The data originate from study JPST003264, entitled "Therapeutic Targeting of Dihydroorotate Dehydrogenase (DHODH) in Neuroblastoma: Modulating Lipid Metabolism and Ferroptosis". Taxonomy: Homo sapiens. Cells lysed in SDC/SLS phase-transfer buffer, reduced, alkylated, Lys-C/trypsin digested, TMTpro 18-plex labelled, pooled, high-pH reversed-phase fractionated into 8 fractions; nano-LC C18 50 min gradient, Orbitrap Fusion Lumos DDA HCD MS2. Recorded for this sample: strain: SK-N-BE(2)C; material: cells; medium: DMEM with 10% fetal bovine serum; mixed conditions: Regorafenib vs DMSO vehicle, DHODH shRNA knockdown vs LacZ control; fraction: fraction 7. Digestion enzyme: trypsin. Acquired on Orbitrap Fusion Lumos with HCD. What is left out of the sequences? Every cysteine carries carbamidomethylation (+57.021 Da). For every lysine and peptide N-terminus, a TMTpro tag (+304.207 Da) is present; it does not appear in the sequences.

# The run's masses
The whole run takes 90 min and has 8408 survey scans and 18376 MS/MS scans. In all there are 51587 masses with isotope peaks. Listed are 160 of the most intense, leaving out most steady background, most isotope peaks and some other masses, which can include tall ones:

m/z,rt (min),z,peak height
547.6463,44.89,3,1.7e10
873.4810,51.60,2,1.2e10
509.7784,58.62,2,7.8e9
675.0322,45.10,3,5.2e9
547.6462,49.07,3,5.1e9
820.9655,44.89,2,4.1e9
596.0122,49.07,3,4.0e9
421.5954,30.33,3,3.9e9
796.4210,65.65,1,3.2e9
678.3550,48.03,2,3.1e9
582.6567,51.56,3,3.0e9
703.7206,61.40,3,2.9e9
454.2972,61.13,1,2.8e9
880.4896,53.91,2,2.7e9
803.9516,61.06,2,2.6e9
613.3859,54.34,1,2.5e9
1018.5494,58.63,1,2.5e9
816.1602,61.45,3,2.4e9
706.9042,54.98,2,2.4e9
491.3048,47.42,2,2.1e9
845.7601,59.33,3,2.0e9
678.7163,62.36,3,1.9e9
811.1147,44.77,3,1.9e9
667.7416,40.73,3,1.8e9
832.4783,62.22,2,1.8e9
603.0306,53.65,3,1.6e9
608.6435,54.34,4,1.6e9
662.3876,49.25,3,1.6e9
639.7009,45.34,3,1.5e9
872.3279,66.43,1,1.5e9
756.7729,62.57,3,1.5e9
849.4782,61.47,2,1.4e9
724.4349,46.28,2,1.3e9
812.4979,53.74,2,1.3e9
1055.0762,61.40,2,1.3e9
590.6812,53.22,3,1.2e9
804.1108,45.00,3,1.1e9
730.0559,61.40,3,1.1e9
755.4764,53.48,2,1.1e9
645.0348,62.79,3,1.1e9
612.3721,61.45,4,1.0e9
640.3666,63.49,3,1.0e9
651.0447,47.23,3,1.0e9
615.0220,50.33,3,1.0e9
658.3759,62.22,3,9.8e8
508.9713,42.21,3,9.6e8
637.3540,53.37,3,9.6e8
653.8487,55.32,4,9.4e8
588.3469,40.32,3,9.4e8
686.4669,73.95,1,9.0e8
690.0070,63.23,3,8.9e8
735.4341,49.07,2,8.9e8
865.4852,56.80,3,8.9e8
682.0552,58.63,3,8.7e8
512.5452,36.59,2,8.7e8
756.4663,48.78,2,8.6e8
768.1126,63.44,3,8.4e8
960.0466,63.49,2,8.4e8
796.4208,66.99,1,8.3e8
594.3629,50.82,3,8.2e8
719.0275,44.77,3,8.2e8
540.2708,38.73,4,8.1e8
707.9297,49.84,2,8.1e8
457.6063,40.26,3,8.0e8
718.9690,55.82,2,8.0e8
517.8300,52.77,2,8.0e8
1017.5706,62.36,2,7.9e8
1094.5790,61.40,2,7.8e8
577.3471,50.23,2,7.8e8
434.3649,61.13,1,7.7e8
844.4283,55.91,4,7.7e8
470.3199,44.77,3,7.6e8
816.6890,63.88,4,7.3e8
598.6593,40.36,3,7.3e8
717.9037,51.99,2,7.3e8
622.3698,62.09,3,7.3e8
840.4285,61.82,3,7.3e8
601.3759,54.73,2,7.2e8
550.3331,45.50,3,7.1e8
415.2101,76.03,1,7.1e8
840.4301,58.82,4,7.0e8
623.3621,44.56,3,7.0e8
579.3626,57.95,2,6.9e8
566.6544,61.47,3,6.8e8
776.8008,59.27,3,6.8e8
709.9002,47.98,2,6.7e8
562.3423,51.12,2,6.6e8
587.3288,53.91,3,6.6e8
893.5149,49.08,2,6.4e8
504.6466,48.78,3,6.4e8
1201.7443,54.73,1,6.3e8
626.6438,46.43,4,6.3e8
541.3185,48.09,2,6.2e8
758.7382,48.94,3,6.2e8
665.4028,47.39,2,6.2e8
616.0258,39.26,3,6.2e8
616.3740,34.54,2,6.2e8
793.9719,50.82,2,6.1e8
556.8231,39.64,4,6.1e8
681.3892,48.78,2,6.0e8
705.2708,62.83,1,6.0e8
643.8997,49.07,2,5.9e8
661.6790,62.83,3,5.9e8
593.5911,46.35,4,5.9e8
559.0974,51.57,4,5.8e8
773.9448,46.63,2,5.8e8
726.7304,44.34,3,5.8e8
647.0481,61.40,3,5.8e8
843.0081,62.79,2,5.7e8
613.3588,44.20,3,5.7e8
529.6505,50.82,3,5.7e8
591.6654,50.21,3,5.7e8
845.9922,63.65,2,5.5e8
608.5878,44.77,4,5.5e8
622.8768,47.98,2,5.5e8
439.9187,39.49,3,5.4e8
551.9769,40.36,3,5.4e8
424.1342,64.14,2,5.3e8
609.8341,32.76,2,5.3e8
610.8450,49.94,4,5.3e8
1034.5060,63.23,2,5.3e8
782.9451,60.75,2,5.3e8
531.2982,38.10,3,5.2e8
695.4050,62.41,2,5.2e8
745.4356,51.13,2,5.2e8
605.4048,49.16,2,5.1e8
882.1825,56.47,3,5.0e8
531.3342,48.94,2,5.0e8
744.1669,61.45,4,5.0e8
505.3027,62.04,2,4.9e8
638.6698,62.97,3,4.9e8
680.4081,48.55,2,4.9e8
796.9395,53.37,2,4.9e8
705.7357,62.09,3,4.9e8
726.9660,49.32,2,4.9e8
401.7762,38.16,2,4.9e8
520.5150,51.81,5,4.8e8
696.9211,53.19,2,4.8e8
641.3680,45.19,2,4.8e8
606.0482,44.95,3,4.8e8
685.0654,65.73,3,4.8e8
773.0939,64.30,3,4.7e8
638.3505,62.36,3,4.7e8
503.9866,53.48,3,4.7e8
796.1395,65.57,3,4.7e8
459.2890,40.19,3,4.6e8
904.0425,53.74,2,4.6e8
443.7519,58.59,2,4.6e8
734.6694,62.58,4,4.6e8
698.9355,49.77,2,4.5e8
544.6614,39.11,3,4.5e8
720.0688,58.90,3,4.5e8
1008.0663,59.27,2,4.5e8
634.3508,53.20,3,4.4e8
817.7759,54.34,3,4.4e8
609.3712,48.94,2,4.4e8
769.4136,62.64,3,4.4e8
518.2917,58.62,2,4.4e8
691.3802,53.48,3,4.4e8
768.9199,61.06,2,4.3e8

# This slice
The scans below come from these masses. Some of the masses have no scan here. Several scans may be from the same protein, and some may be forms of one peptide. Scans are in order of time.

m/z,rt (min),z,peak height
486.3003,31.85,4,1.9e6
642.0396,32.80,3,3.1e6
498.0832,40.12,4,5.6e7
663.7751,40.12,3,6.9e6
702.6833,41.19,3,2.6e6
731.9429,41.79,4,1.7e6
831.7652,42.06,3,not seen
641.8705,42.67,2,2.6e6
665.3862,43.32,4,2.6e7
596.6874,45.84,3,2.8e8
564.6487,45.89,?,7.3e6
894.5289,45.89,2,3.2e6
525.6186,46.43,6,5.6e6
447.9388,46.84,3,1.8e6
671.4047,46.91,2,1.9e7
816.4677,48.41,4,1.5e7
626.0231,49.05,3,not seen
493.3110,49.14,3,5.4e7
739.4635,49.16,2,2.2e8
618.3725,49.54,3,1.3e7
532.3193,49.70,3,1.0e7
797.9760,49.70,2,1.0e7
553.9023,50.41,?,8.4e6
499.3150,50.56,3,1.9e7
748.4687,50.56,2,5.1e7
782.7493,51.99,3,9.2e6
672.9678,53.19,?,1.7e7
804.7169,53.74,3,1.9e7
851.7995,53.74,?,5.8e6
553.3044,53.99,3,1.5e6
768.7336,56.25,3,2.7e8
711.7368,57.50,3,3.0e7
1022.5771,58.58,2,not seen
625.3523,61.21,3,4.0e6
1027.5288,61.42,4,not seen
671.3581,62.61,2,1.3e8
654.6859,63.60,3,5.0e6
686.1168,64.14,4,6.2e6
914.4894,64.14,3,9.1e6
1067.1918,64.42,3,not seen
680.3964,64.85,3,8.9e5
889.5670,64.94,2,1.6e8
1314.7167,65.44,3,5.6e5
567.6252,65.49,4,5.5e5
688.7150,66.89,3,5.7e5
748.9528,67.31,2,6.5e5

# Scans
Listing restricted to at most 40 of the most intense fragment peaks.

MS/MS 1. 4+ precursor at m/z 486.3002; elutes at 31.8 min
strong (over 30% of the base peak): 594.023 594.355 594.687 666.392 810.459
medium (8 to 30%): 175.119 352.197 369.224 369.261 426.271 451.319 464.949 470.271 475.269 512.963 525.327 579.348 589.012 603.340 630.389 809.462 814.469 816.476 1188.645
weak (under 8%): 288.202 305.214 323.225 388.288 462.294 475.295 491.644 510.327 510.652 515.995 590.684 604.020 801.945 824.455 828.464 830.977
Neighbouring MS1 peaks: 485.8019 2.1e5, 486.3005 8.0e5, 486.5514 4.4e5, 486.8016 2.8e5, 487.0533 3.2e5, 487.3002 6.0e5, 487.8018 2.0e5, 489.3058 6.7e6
Best candidate: KPNATRPVTPPR (prob. 0.99)
From: Serine/threonine-protein phosphatase PP1-gamma catalytic subunit (PPP1CC, P36873)
Fragment matches:
175.119	y1
369.224	y3
470.271	y4
666.392	y6
603.340	y11 2+
369.261	b1 2+
510.327	b4 2+
426.271	b6 3+
491.644	b8 3+
525.327	b9 3+
352.197	y3-NH3
1188.645	y11-NH3
630.389	b6-NH3 2+
305.214	intact tag

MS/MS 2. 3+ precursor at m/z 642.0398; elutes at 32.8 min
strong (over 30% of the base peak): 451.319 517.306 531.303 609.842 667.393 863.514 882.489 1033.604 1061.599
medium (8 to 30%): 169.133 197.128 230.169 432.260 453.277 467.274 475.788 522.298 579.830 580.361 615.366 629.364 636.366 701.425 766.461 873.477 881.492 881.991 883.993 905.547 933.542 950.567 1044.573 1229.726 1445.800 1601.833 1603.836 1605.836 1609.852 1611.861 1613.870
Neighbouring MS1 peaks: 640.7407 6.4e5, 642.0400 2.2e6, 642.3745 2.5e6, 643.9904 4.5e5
Best candidate: RTGVAGSQPVSEK (prob. 0.99)
From: Vesicle transport protein USE1 (USE1, Q9NZ43)
Fragment matches:
451.319	y1
580.361	y2
667.393	y3
766.461	y4
863.514	y5
432.260	y5 2+
933.542	b7
467.274	b7 2+
1061.599	b8
531.303	b8 2+
579.830	b9 2+
629.364	b10 2+
1445.800	y12-H2O
701.425	b4-NH3
1044.573	b8-NH3
522.298	b8-H2O 2+
905.547	a7
1033.604	a8
636.366	parent-NH3 3+
169.133	int(PV-CO)
197.128	int(PV)

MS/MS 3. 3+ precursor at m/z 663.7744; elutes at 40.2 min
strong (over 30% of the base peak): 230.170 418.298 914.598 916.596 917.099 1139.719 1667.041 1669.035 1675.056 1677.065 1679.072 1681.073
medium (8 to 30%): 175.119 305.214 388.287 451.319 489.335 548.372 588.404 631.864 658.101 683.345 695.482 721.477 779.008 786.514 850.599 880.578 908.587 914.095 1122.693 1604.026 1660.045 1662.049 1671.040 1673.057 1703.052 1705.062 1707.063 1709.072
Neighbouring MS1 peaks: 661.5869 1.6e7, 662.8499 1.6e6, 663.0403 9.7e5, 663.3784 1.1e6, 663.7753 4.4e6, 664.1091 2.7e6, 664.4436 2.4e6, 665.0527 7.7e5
Best candidate: LKPGAPLRPK (prob. 0.99)
From: Filamin-A (FLNA, P21333)
Fragment matches:
451.319	y1
548.372	y2
1139.719	y8
786.514	y9 2+
418.298	b1
850.599	b2
721.477	b8 2+
1122.693	y8-NH3
658.101	parent-NH3 3+
305.214	intact tag

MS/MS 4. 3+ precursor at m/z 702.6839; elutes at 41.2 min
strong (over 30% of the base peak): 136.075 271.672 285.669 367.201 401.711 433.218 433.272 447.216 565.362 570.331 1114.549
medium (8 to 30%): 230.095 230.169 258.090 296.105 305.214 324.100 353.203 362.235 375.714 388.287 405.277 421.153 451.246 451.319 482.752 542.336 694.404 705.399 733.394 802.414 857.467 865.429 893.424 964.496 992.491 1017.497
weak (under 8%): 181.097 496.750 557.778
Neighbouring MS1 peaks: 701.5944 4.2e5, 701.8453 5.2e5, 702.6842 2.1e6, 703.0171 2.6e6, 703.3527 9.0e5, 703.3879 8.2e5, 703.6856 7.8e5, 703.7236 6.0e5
Best candidate: GAHYCVPCYENK (prob. 0.99)
From: Four and a half LIM domains protein 3 (FHL3, Q13643)
Fragment matches:
451.319	y1
565.362	y2
694.404	y3
857.467	y4
1017.497	y5
1114.549	y6
557.778	y6 2+
362.235	b1
433.272	b2
570.331	b3
285.669	b3 2+
733.394	b4
367.201	b4 2+
893.424	b5
447.216	b5 2+
992.491	b6
496.750	b6 2+
405.277	a2
542.336	a3
705.399	a4
865.429	a5
964.496	a6
230.095	int(PC-CO)
258.090	int(PC)
296.105	int(YC-CO)
324.100	int(YC)
421.153	int(PCY)
136.075	imm(Y)
305.214	intact tag

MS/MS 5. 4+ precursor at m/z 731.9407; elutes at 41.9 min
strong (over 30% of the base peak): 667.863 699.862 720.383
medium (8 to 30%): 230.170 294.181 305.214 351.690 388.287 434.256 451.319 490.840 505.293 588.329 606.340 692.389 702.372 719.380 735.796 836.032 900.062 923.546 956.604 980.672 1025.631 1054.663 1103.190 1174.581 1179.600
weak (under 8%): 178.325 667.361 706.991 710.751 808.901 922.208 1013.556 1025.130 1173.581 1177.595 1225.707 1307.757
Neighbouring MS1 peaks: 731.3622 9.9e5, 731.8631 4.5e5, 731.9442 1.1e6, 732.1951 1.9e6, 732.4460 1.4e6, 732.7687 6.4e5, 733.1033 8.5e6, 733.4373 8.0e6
Best candidate: EATNPPVIQEEKPKK (prob. 0.99)
From: Protein disulfide-isomerase A3 (PDIA3, P30101)
Fragment matches:
451.319	y1
980.672	y3
490.840	y3 2+
706.991	y4 2+
836.032	y6 2+
900.062	y7 2+
956.604	y8 2+
1054.663	y10 2+
1103.190	y11 2+
735.796	y11 3+
434.256	b1
505.293	b2
606.340	b3
720.383	b4
1013.556	b7
588.329	b3-H2O
702.372	b4-H2O
692.389	a4
294.181	int(PPV)
305.214	intact tag

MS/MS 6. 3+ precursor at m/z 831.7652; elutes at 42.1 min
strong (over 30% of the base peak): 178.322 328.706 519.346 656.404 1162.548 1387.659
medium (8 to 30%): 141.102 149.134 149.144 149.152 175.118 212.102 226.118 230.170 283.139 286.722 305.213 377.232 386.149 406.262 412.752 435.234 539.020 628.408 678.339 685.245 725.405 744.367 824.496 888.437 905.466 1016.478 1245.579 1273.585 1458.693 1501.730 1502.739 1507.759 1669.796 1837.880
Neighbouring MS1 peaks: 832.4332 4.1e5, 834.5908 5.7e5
Best candidate: TLHPAPNAPQPCQVSSLSER (prob. 0.99)
From: 1-phosphatidylinositol 4,5-bisphosphate phosphodiesterase delta-3 (PLCD3, Q8N3E9)
Fragment matches:
175.118	y1
678.339	y6
905.466	y8
1162.548	y10
1387.659	y12
1458.693	y13
1669.796	y15
1837.880	y17
406.262	b1
519.346	b2
656.404	b3
328.706	b3 2+
377.232	b4 2+
824.496	b5
412.752	b5 2+
888.437	y8-NH3
1273.585	y11-NH3
628.408	a3
212.102	int(PN)
226.118	int(PQ)
283.139	int(APN)
386.149	int(QPC)
305.213	intact tag

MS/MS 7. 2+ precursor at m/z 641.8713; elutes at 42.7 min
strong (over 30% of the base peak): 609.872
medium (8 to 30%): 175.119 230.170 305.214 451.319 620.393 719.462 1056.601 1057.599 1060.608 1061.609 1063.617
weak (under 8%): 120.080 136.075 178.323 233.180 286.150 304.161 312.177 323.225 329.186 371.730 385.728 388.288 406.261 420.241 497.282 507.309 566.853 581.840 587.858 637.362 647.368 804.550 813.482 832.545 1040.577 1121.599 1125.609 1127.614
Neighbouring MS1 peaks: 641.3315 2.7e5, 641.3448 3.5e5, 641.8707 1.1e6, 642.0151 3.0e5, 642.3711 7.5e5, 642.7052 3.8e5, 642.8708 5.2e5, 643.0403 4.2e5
Best candidate: TTLVIM[+15.9949]ER (prob. 0.99)
From: Importin subunit beta-1 (KPNB1, Q14974)
Fragment matches:
175.119	y1
304.161	y2
406.261	b1
507.309	b2
620.393	b3
719.462	b4
832.545	b5
286.150	y2-H2O
813.482	y7-CH4SO
804.550	a5
609.872	parent-CH4SO 2+
305.214	intact tag

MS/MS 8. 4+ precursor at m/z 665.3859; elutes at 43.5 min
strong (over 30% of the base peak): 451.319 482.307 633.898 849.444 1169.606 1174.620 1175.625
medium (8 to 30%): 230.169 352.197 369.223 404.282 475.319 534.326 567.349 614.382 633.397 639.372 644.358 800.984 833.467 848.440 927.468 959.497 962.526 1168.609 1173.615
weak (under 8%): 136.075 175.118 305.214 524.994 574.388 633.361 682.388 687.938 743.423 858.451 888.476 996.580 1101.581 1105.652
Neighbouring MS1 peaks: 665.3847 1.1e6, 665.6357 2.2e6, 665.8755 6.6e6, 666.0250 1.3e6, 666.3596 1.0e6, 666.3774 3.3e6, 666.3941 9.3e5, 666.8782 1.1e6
Best candidate: RSPSKPLPEVTDEYK (prob. 0.99)
From: Lupus La protein (SSB, P05455)
Fragment matches:
451.319	y1
614.382	y2
743.423	y3
858.451	y4
959.497	y5
687.938	b7 2+
800.984	b9 2+
534.326	b9 3+
567.349	b10 3+
639.372	b12 3+
682.388	b13 3+
1169.606	y7-H2O
136.075	imm(Y)
305.214	intact tag

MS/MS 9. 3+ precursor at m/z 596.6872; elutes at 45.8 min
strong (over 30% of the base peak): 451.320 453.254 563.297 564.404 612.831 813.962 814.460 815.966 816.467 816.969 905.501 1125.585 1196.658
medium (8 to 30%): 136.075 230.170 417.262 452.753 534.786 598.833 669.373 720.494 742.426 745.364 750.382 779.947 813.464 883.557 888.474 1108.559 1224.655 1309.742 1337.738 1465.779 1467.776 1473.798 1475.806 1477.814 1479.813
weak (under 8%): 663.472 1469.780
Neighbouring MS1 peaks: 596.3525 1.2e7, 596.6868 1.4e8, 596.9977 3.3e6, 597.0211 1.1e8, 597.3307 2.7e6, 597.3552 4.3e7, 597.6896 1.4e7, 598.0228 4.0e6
Best candidate: RLSEDYGVLK (prob. 0.99)
From: Peroxiredoxin-2 (PRDX2, P32119)
Fragment matches:
451.320	y1
564.404	y2
663.472	y3
720.494	y4
883.557	y5
905.501	b5
453.254	b5 2+
534.786	b6 2+
1125.585	b7
563.297	b7 2+
1224.655	b8
612.831	b8 2+
1337.738	b9
669.373	b9 2+
1196.658	y8-H2O
598.833	y8-H2O 2+
1309.742	y9-H2O
888.474	b5-NH3
1108.559	b7-NH3
136.075	imm(Y)

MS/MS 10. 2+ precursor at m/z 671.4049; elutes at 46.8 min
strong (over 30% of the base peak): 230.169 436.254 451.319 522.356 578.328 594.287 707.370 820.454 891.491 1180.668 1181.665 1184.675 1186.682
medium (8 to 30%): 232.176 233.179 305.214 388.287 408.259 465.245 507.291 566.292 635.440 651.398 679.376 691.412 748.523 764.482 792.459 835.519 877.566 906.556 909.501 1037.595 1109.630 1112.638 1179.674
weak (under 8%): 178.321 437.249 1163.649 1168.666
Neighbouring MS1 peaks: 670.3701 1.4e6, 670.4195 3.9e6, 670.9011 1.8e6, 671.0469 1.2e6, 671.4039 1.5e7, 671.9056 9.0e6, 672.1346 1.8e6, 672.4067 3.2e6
Best candidate: MAALEAK (prob. 0.99)
From: Lupus La protein (SSB, P05455)
Fragment matches:
451.319	y1
522.356	y2
651.398	y3
764.482	y4
835.519	y5
906.556	y6
436.254	b1
507.291	b2
578.328	b3
691.412	b4
820.454	b5
891.491	b6
408.259	a1
792.459	a5
305.214	intact tag

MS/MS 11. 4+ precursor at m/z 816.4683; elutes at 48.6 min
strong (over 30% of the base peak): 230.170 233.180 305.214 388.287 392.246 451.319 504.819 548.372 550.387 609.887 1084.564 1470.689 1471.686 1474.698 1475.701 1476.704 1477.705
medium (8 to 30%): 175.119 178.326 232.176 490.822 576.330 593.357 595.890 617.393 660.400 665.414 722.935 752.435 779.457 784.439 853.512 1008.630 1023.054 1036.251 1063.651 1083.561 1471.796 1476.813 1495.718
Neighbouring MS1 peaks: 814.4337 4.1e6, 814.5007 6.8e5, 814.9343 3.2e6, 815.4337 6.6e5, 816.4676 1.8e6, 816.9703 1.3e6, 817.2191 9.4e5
Best candidate: SPSKPLPEVTDEYKNDVK (prob. 0.99)
From: Lupus La protein (SSB, P05455)
Fragment matches:
451.319	y1
550.387	y2
665.414	y3
779.457	y4
752.435	y7 2+
1023.054	y12 2+
392.246	b1
576.330	b3
1008.630	b4
504.819	b4 2+
609.887	b6 2+
722.935	b8 2+
617.393	int(PSK)
305.214	intact tag

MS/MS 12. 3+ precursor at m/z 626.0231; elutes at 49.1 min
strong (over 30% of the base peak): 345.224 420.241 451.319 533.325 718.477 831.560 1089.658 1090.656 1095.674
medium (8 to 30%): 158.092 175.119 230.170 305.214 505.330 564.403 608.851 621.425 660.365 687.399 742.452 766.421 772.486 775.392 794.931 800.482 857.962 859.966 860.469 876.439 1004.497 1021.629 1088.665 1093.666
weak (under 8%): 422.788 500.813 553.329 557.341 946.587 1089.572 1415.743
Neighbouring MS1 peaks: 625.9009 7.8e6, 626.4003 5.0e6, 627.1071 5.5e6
Best candidate: RIANLQTDLSDGLR (prob. 0.99)
From: Filamin-A (FLNA, P21333)
Fragment matches:
175.119	y1
345.224	y3
660.365	y6
775.392	y7
876.439	y8
1004.497	y9
1415.743	y13
500.813	b6 2+
608.851	b8 2+
766.421	b11 2+
794.931	b12 2+
158.092	y1-NH3
742.452	b4-NH3
305.214	intact tag

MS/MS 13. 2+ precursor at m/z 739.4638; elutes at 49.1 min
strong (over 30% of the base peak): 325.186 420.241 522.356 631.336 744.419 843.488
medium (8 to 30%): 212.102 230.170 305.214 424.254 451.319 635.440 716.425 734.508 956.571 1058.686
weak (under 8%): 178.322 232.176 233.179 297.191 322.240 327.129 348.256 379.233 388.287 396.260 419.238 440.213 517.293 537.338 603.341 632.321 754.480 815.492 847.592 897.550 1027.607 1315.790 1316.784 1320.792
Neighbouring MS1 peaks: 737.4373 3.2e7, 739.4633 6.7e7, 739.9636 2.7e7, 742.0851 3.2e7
Best candidate: DPNIVIAK (prob. 0.99)
From: Protein disulfide-isomerase A3 (PDIA3, P30101)
Fragment matches:
451.319	y1
522.356	y2
635.440	y3
734.508	y4
847.592	y5
1058.686	y7
420.241	b1
517.293	b2
631.336	b3
744.419	b4
843.488	b5
956.571	b6
1027.607	b7
603.341	a3
716.425	a4
815.492	a5
212.102	int(PN)
325.186	int(PNI)
424.254	int(PNIV)
537.338	int(PNIVI)
305.214	intact tag

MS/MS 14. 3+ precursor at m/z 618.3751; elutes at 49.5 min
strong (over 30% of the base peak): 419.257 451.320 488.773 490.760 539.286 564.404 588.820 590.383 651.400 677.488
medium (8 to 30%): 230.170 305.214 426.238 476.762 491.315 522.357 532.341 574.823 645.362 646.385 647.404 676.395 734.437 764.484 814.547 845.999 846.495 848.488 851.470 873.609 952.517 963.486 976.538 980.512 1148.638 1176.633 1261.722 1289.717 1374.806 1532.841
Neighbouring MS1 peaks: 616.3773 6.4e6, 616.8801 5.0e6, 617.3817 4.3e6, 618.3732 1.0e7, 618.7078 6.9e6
Best candidate: RGGFEEPVLLK (prob. 0.99)
From: Deoxynucleoside triphosphate triphosphohydrolase SAMHD1 (SAMHD1, Q9Y3Z3)
Fragment matches:
451.320	y1
564.404	y2
677.488	y3
873.609	y5
851.470	b5
426.238	b5 2+
980.512	b6
490.760	b6 2+
539.286	b7 2+
1176.633	b8
588.820	b8 2+
1289.717	b9
645.362	b9 2+
1374.806	y10-H2O
963.486	b6-NH3
952.517	a6
1148.638	a8
1261.722	a9
305.214	intact tag

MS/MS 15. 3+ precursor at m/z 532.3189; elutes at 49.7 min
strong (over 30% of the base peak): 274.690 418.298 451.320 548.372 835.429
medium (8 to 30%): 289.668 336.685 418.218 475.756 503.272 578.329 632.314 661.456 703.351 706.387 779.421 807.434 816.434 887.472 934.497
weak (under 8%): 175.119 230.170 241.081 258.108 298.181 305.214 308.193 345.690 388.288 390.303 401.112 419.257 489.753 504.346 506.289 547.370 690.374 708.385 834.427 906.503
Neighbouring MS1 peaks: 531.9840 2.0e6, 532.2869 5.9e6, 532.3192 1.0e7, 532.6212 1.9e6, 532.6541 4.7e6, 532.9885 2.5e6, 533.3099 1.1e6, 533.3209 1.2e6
Best candidate: ICQEVLPK (prob. 0.99)
From: Protein NipSnap homolog 2 (NIPSNAP2, O75323)
Fragment matches:
451.320	y1
548.372	y2
274.690	y2 2+
661.456	y3
418.298	b1
578.329	b2
706.387	b3
835.429	b4
934.497	b5
390.303	a1
807.434	a4
906.503	a5
258.108	int(QE)
305.214	intact tag

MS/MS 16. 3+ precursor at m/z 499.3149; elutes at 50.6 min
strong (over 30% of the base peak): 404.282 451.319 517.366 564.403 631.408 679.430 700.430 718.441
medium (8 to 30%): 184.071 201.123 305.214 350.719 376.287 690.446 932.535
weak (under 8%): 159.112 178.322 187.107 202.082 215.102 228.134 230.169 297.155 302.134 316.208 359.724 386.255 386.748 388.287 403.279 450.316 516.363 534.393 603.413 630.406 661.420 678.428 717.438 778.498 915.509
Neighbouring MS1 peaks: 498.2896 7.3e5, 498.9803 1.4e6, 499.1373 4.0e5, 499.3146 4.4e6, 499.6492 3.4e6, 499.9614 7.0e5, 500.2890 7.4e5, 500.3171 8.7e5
Best candidate: VINSVDIK (prob. 0.99)
From: WD repeat-containing protein 1 (WDR1, O75083)
Fragment matches:
451.319	y1
564.403	y2
679.430	y3
778.498	y4
404.282	b1
517.366	b2
631.408	b3
718.441	b4
932.535	b6
661.420	y3-H2O
700.430	b4-H2O
915.509	b6-NH3
376.287	a1
603.413	a3
690.446	a4
159.112	int(SV-CO)
184.071	int(NS-H2O)
187.107	int(SV)
202.082	int(NS)
215.102	int(VD)
228.134	int(IN)
302.134	int(SVD)
305.214	intact tag

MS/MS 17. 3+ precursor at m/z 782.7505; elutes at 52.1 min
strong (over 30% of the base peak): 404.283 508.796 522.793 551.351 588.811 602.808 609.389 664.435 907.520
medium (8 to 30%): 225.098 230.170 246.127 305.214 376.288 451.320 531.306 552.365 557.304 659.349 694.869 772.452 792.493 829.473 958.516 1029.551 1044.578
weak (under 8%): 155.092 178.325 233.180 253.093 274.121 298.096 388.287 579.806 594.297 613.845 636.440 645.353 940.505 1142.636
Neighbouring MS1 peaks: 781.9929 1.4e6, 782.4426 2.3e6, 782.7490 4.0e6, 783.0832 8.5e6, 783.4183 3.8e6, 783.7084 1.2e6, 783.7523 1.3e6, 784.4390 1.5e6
Best candidate: VFLQDHCLAEGYGTK (prob. 0.99)
From: NF-kappa-B-repressing factor (NKRF, O15226)
Fragment matches:
451.320	y1
552.365	y2
609.389	y3
772.452	y4
829.473	y5
958.516	y6
1029.551	y7
1142.636	y8
404.283	b1
551.351	b2
664.435	b3
792.493	b4
907.520	b5
1044.578	b6
522.793	b6 2+
602.808	b7 2+
659.349	b8 2+
694.869	b9 2+
940.505	y6-H2O
594.297	b7-NH3 2+
376.288	a1
636.440	a3
225.098	int(DH-CO)
246.127	int(CL-CO)
253.093	int(DH)
274.121	int(CL)
298.096	int(HC)
305.214	intact tag

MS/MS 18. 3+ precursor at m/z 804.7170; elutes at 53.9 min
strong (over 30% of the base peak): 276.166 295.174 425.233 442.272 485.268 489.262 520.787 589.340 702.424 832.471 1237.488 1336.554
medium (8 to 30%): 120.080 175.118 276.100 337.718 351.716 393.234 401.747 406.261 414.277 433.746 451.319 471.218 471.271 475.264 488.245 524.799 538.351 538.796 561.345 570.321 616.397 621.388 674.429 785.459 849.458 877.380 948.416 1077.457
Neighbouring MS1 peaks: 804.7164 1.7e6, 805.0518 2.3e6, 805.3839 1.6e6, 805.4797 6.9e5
Best candidate: HFIM[+15.9949]QVVCEATQCPDTR (prob. 0.99)
From: Importin subunit beta-1 (KPNB1, Q14974)
Fragment matches:
175.118	y1
276.166	y2
488.245	y4
877.380	y7
948.416	y8
1077.457	y9
1237.488	y10
1336.554	y11
442.272	b1
589.340	b2
295.174	b2 2+
702.424	b3
351.716	b3 2+
849.458	b4
425.233	b4 2+
489.262	b5 2+
538.796	b6 2+
471.218	y4-NH3
785.459	b4-CH4SO
414.277	a1
561.345	a2
674.429	a3
276.100	int(M[+15.9949]Q)
120.080	imm(F)

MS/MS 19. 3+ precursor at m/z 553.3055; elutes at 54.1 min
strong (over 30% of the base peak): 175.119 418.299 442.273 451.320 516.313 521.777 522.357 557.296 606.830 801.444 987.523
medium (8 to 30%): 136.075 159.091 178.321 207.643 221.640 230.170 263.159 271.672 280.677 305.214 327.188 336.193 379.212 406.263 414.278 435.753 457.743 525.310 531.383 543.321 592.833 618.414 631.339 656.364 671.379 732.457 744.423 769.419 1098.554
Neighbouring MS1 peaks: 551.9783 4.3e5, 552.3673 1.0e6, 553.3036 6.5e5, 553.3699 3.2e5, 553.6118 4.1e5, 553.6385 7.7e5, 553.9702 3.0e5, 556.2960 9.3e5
Best candidate: HTQWGLDLLDR (prob. 0.99)
From: Cdc42-interacting protein 4 (TRIP10, Q15642)
Fragment matches:
175.119	y1
516.313	y4
631.339	y5
744.423	y6
801.444	y7
987.523	y8
442.273	b1
221.640	b1 2+
543.321	b2
671.379	b3
336.193	b3 2+
457.743	b5 2+
1098.554	y9-NH3
525.310	b2-H2O
263.159	b2-H2O 2+
327.188	b3-H2O 2+
414.278	a1
159.091	imm(W)
305.214	intact tag

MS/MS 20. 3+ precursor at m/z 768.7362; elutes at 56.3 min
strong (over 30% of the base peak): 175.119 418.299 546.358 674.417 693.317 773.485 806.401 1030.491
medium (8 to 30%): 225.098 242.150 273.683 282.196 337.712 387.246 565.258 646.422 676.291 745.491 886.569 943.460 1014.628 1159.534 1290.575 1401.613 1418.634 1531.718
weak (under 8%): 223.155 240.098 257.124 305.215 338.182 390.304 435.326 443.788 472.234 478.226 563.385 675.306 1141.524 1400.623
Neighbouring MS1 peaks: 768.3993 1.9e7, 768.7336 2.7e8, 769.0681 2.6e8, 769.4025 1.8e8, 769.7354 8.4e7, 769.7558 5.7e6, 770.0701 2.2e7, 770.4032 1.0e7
Best candidate: LQQVLQMESHIQSTSDR (prob. 0.99)
From: Importin subunit beta-1 (KPNB1, Q14974)
Fragment matches:
175.119	y1
478.226	y4
565.258	y5
693.317	y6
806.401	y7
943.460	y8
472.234	y8 2+
1030.491	y9
1159.534	y10
1290.575	y11
1418.634	y12
1531.718	y13
418.299	b1
546.358	b2
674.417	b3
773.485	b4
886.569	b5
1014.628	b6
675.306	y6-H2O
676.291	y6-NH3
1141.524	y10-H2O
1400.623	y12-H2O
1401.613	y12-NH3
390.304	a1
646.422	a3
745.491	a4
225.098	int(SH)
242.150	int(LQ)
257.124	int(QQ)
338.182	int(SHI)
305.215	intact tag

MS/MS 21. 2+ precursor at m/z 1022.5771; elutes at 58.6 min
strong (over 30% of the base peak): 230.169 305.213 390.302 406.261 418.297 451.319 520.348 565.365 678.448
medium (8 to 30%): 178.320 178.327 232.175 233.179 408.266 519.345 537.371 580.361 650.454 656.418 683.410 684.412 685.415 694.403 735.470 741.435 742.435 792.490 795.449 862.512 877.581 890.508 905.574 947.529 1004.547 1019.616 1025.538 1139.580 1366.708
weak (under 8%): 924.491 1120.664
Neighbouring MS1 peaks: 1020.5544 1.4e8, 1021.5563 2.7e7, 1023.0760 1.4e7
Best candidate: LFIGGLNTETNEK (prob. 0.99)
From: RNA-binding motif protein, X chromosome (RBMX, P38159) (or a close relative)
Fragment matches:
451.319	y1
580.361	y2
694.403	y3
795.449	y4
924.491	y5
1025.538	y6
1139.580	y7
1366.708	y10
418.297	b1
565.365	b2
678.448	b3
735.470	b4
792.490	b5
905.574	b6
1019.616	b7
1120.664	b8
390.302	a1
537.371	a2
650.454	a3
877.581	a6
305.213	intact tag

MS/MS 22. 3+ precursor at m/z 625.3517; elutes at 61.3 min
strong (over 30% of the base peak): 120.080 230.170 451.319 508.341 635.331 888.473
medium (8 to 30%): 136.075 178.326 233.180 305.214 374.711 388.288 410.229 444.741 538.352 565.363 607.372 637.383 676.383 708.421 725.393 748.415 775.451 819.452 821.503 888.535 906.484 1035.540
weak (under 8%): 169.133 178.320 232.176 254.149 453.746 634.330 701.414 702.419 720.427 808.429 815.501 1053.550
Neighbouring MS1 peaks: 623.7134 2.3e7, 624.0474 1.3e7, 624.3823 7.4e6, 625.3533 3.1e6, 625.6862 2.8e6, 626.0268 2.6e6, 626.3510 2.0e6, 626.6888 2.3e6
Best candidate: DSGAIASFLAEGK (prob. 0.99)
From: Insulinoma-associated protein 2 (INSM2, Q96T92)
Fragment matches:
451.319	y1
508.341	y2
637.383	y3
708.421	y4
821.503	y5
635.331	b4
748.415	b5
819.452	b6
906.484	b7
1053.550	b8
888.473	b7-H2O
1035.540	b8-H2O
120.080	imm(F)
305.214	intact tag
Probable second peptide in the scan: ELEVLLM[+15.9949]CNK, 3+, precursor 625.02. Ions: y2 565.363, b3 676.383, y3 725.393, b4 775.451, b5 888.535

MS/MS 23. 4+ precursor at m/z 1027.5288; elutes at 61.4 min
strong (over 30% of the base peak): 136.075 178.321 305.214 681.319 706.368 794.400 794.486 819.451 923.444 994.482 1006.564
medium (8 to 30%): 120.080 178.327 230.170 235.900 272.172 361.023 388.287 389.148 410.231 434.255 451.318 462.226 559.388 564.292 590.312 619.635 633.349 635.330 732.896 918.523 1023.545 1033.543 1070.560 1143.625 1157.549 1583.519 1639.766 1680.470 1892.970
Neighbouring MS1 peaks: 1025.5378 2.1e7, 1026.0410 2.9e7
Best candidate: ESCLEAYTGIVQGLKGDQENVHPDVM[+15.9949]LVQPR (prob. 0.90)
From: Importin subunit beta-1 (KPNB1, Q14974)
Fragment matches:
272.172	y2
1070.560	y9
434.255	b1
681.319	b3
794.400	b4
923.444	b5
994.482	b6
1157.549	b7
794.486	y7-CH4SO
1006.564	y9-CH4SO
1143.625	y10-CH4SO
136.075	imm(Y)
305.214	intact tag

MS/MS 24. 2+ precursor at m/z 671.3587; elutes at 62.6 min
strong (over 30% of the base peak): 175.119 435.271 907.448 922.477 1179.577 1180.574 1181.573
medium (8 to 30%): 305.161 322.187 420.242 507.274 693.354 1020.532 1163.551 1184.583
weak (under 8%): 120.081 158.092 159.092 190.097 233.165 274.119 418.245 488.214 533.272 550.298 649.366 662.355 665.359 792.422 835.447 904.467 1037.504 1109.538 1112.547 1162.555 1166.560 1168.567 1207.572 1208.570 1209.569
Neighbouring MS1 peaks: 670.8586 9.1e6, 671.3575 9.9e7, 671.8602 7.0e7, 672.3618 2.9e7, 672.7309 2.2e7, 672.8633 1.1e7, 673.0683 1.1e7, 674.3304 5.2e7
Best candidate: DVMQEIFR (prob. 0.90)
From: Zinc finger protein 670 (ZNF670, Q9BS34)
Fragment matches:
175.119	y1
322.187	y2
435.271	y3
922.477	y7
420.242	b1
907.448	b5
1020.532	b6
158.092	y1-NH3
305.161	y2-NH3
418.245	y3-NH3
904.467	y7-H2O
662.355	parent-H2O 2+
488.214	int(VMQE)
120.081	imm(F)

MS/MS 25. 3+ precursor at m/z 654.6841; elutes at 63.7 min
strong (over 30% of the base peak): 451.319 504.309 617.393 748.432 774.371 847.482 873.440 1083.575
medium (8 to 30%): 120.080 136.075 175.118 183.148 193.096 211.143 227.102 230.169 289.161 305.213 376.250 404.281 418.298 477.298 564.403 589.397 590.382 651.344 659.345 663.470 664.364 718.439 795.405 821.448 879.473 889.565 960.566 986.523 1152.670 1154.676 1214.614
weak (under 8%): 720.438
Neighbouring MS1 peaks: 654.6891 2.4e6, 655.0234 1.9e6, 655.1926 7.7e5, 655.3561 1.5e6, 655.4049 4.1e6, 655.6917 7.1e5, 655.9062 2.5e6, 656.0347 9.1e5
Best candidate: none found
Some peaks fit a peptide that may have been co-isolated: ATLQEILPEVLK, 3+, precursor 654.74. Ions: y1 451.319, b2 477.298, y2 564.403, b3 590.382, y3 663.470, b4 718.439, b5 847.482, y5 889.565, b6 960.566

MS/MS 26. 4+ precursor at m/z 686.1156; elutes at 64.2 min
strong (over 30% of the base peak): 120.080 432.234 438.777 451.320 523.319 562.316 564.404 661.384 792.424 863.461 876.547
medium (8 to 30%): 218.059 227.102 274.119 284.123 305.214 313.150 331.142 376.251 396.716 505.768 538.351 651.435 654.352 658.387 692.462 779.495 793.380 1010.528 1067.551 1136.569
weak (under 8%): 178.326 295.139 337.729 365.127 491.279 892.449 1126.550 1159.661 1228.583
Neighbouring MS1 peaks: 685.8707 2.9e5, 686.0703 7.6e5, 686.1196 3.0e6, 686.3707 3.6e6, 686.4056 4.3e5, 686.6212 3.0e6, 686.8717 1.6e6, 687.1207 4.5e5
Best candidate: DAAVMAFGCILEGPEPSQLK (prob. 0.98)
From: Importin subunit beta-1 (KPNB1, Q14974)
Fragment matches:
451.320	y1
564.404	y2
692.462	y3
779.495	y4
876.547	y5
438.777	y5 2+
1159.661	y8
491.279	b2
562.316	b3
661.384	b4
792.424	b5
863.461	b6
1010.528	b7
1067.551	b8
218.059	int(GC)
227.102	int(PE)
284.123	int(EGP)
295.139	int(PSQ-H2O)
313.150	int(PSQ)
331.142	int(GCI)
365.127	int(FGC)
120.080	imm(F)
305.214	intact tag

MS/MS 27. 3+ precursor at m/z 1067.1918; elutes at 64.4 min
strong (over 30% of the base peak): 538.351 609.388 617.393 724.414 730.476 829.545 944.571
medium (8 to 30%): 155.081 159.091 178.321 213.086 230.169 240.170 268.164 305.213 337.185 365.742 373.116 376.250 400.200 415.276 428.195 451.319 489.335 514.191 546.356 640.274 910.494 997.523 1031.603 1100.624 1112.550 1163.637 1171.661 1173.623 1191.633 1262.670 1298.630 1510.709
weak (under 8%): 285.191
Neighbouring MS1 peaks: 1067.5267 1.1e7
Best candidate: ALGALVDSCAPGLCPDWDSWDASK (prob. 0.99)
From: Filamin-A (FLNA, P21333)
Fragment matches:
451.319	y1
538.351	y2
609.388	y3
724.414	y4
910.494	y5
997.523	y6
1112.550	y7
1298.630	y8
1510.709	y10
376.250	b1
489.335	b2
546.356	b3
617.393	b4
730.476	b5
829.545	b6
944.571	b7
1031.603	b8
1191.633	b9
1262.670	b10
1173.623	b9-H2O
1163.637	a9
155.081	int(PG)
213.086	int(PD)
268.164	int(PGL)
373.116	int(CPD)
428.195	int(PGLC)
514.191	int(PDWD)
640.274	int(PGLCPD)
159.091	imm(W)
305.213	intact tag

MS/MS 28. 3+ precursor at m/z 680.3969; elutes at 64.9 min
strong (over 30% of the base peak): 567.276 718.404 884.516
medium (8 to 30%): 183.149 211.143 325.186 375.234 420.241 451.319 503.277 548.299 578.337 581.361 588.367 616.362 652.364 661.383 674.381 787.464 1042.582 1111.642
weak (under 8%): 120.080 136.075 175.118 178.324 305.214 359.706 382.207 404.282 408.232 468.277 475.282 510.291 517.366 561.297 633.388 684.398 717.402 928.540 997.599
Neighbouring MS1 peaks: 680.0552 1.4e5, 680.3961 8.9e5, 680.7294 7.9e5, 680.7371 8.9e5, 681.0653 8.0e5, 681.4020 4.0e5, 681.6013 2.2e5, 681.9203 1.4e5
Best candidate: EGGLGPLNIPLLADVTR (prob. 0.99)
From: Peroxiredoxin-2 (PRDX2, P32119)
Fragment matches:
175.118	y1
375.234	y3
561.297	y5
674.381	y6
787.464	y7
884.516	y8
997.599	y9
1111.642	y10
548.299	b3
661.383	b4
718.404	b5
928.540	b7
1042.582	b8
633.388	a4
183.149	int(PL-CO)
211.143	int(PL)
325.186	int(PLN)
382.207	int(GPLN)
510.291	int(PLLAD)
305.214	intact tag

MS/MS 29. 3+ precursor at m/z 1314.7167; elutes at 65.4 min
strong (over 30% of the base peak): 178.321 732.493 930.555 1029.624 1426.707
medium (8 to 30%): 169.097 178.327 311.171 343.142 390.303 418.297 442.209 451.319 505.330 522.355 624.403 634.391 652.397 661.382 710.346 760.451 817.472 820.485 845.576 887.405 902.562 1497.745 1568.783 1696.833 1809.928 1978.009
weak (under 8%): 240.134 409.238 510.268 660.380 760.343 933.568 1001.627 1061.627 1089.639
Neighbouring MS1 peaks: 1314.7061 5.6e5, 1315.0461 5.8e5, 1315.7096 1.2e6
Best candidate: IQDVGLVPMGGVMSGAVPAAAAQEAVEEDIPIAK (prob. 0.90)
From: Large ribosomal subunit protein bL12m (MRPL12, P52815)
Fragment matches:
451.319	y1
522.355	y2
732.493	y4
845.576	y5
1089.639	y7
418.297	b1
661.382	b3
760.451	b4
817.472	b5
930.555	b6
1029.624	b7
505.330	y2-NH3
390.303	a1
902.562	a6
1001.627	a7
169.097	int(PA)
240.134	int(PAA)
311.171	int(PAAA)
343.142	int(PMGG)
442.209	int(PMGGV)
510.268	int(PAAAAQ)

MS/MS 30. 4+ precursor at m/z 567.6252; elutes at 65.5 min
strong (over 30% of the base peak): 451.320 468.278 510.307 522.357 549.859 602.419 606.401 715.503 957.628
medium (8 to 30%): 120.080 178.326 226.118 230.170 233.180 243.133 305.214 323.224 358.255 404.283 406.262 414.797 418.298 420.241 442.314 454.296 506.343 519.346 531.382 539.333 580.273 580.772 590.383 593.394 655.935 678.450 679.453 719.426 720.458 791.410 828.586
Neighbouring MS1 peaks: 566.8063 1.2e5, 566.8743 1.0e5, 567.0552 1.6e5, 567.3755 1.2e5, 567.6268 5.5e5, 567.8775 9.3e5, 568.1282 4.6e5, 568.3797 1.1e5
Best candidate: LIALLEVLSQKK (prob. 0.99)
From: Filamin-A (FLNA, P21333)
Fragment matches:
451.320	y1
442.314	y2 2+
506.343	y3 2+
549.859	y4 2+
606.401	y5 2+
655.935	y6 2+
720.458	y7 2+
418.298	b1
531.382	b2
602.419	b3
715.503	b4
828.586	b5
957.628	b6
243.133	int(LE)
305.214	intact tag

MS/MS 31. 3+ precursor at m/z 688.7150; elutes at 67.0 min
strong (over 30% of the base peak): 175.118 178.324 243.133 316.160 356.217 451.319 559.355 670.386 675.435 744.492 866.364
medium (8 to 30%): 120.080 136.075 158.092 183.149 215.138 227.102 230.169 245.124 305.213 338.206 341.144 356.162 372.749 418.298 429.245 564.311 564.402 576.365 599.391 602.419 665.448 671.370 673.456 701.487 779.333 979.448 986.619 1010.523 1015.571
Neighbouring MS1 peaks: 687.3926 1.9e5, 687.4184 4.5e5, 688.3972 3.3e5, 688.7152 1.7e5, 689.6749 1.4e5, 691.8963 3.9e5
Best candidate: ILAAAIEVLSTEDCVR (prob. 0.99)
From: Probable proline--tRNA ligase, mitochondrial (PARS2, Q7L3T8)
Fragment matches:
175.118	y1
779.333	y6
866.364	y7
979.448	y8
418.298	b1
602.419	b3
673.456	b4
744.492	b5
986.619	b7
158.092	y1-NH3
305.213	intact tag

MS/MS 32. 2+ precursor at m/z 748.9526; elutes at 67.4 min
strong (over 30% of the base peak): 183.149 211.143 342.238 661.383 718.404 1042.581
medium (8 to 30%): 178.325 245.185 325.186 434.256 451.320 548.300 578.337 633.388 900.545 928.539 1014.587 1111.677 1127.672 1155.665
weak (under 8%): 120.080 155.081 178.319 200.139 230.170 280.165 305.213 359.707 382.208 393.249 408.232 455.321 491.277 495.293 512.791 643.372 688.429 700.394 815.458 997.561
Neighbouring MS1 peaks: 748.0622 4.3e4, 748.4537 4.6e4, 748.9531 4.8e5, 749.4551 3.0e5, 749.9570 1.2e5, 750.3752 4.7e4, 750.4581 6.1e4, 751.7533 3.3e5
Against scan 28, the neutral mass is about 542.28 Da lighter. Shared peaks include scan 28's b3, b4, b5, b7 and b8. Shifted by that mass: scan 28's y7 to 245.185 (y2 here), y8 to 342.238 (y3 here), y9 to 455.321 (y4 here).
Best candidate: EGGLGPLNIPLL (prob. 0.99)
From: Peroxiredoxin-2 (PRDX2, P32119)
Fragment matches:
245.185	y2
342.238	y3
455.321	y4
434.256	b1
491.277	b2
548.300	b3
661.383	b4
718.404	b5
815.458	b6
928.539	b7
1042.581	b8
1155.665	b9
643.372	b4-H2O
700.394	b5-H2O
633.388	a4
900.545	a7
1014.587	a8
1127.672	a9
155.081	int(GP)
183.149	int(PL-CO)
211.143	int(PL)
325.186	int(PLN)
382.208	int(GPLN)
305.213	intact tag

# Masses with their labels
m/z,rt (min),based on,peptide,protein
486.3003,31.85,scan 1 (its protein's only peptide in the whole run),KPNATRPVTPPR,PPP1CC (rests on one peptide)
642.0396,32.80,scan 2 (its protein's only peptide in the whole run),RTGVAGSQPVSEK,USE1 (rests on one peptide)
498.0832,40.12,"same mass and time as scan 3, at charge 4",LKPGAPLRPK,FLNA
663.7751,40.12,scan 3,LKPGAPLRPK,FLNA
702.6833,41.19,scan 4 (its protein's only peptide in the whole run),GAHYCVPCYENK,FHL3 (rests on one peptide)
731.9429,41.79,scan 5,EATNPPVIQEEKPKK,PDIA3
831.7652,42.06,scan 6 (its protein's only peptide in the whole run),TLHPAPNAPQPCQVSSLSER,PLCD3 (rests on one peptide)
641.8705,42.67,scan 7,TTLVIM[+15.9949]ER,KPNB1
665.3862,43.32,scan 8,RSPSKPLPEVTDEYK,SSB
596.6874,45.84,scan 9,RLSEDYGVLK,PRDX2
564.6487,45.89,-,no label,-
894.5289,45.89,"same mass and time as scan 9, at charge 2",RLSEDYGVLK,PRDX2
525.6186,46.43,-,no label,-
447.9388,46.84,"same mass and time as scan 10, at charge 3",MAALEAK,SSB
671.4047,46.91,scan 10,MAALEAK,SSB
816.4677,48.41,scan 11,SPSKPLPEVTDEYKNDVK,SSB
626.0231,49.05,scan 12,RIANLQTDLSDGLR,FLNA
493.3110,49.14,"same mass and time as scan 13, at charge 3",DPNIVIAK,PDIA3
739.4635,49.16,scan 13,DPNIVIAK,PDIA3
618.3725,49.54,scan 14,RGGFEEPVLLK,SAMHD1
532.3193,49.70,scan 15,ICQEVLPK,NIPSNAP2
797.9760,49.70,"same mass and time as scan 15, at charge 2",ICQEVLPK,NIPSNAP2
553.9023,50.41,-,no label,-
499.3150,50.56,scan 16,VINSVDIK,WDR1
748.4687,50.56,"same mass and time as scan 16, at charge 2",VINSVDIK,WDR1
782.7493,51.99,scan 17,VFLQDHCLAEGYGTK,NKRF
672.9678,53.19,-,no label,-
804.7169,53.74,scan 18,HFIM[+15.9949]QVVCEATQCPDTR,KPNB1
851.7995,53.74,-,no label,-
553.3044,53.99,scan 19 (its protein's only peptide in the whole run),HTQWGLDLLDR,TRIP10 (rests on one peptide)
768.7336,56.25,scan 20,LQQVLQMESHIQSTSDR,KPNB1
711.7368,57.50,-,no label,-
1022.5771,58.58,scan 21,LFIGGLNTETNEK,RBMX (or a close relative)
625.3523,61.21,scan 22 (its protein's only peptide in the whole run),DSGAIASFLAEGK,INSM2 (rests on one peptide)
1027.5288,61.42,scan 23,ESCLEAYTGIVQGLKGDQENVHPDVM[+15.9949]LVQPR,KPNB1
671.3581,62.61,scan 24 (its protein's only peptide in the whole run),DVMQEIFR,ZNF670 (rests on one peptide)
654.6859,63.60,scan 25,no label,-
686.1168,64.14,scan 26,DAAVMAFGCILEGPEPSQLK,KPNB1
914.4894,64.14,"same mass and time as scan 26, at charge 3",DAAVMAFGCILEGPEPSQLK,KPNB1
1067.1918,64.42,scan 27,ALGALVDSCAPGLCPDWDSWDASK,FLNA
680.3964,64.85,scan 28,EGGLGPLNIPLLADVTR,PRDX2
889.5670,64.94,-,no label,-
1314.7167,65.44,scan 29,IQDVGLVPMGGVMSGAVPAAAAQEAVEEDIPIAK,MRPL12
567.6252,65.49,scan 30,LIALLEVLSQKK,FLNA
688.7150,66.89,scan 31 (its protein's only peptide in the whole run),ILAAAIEVLSTEDCVR,PARS2 (rests on one peptide)
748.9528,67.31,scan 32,EGGLGPLNIPLL,PRDX2

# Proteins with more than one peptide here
- Scans 3, 12, 27 and 30: 4 peptides of Filamin-A (FLNA, P21333). These scans cover residues 63-88, 197-220 and 269-278 of its 2647 residues.
- Scans 5 and 13: 2 peptides of Protein disulfide-isomerase A3 (PDIA3, P30101). These scans cover residues 426-433 and 483-497 of its 505 residues.
- Scans 7, 18, 20, 23 and 26: 5 peptides of Importin subunit beta-1 (KPNB1, Q14974). These scans cover residues 216-232, 384-403, 550-574 and 763-793 of its 876 residues.
- Scans 8, 10 and 11: 3 peptides of Lupus La protein (SSB, P05455). These scans cover residues 10-16 and 91-109 of its 408 residues.
- Scans 9, 28 and 32: 3 peptides of Peroxiredoxin-2 (PRDX2, P32119). These scans cover residues 93-119 of its 198 residues.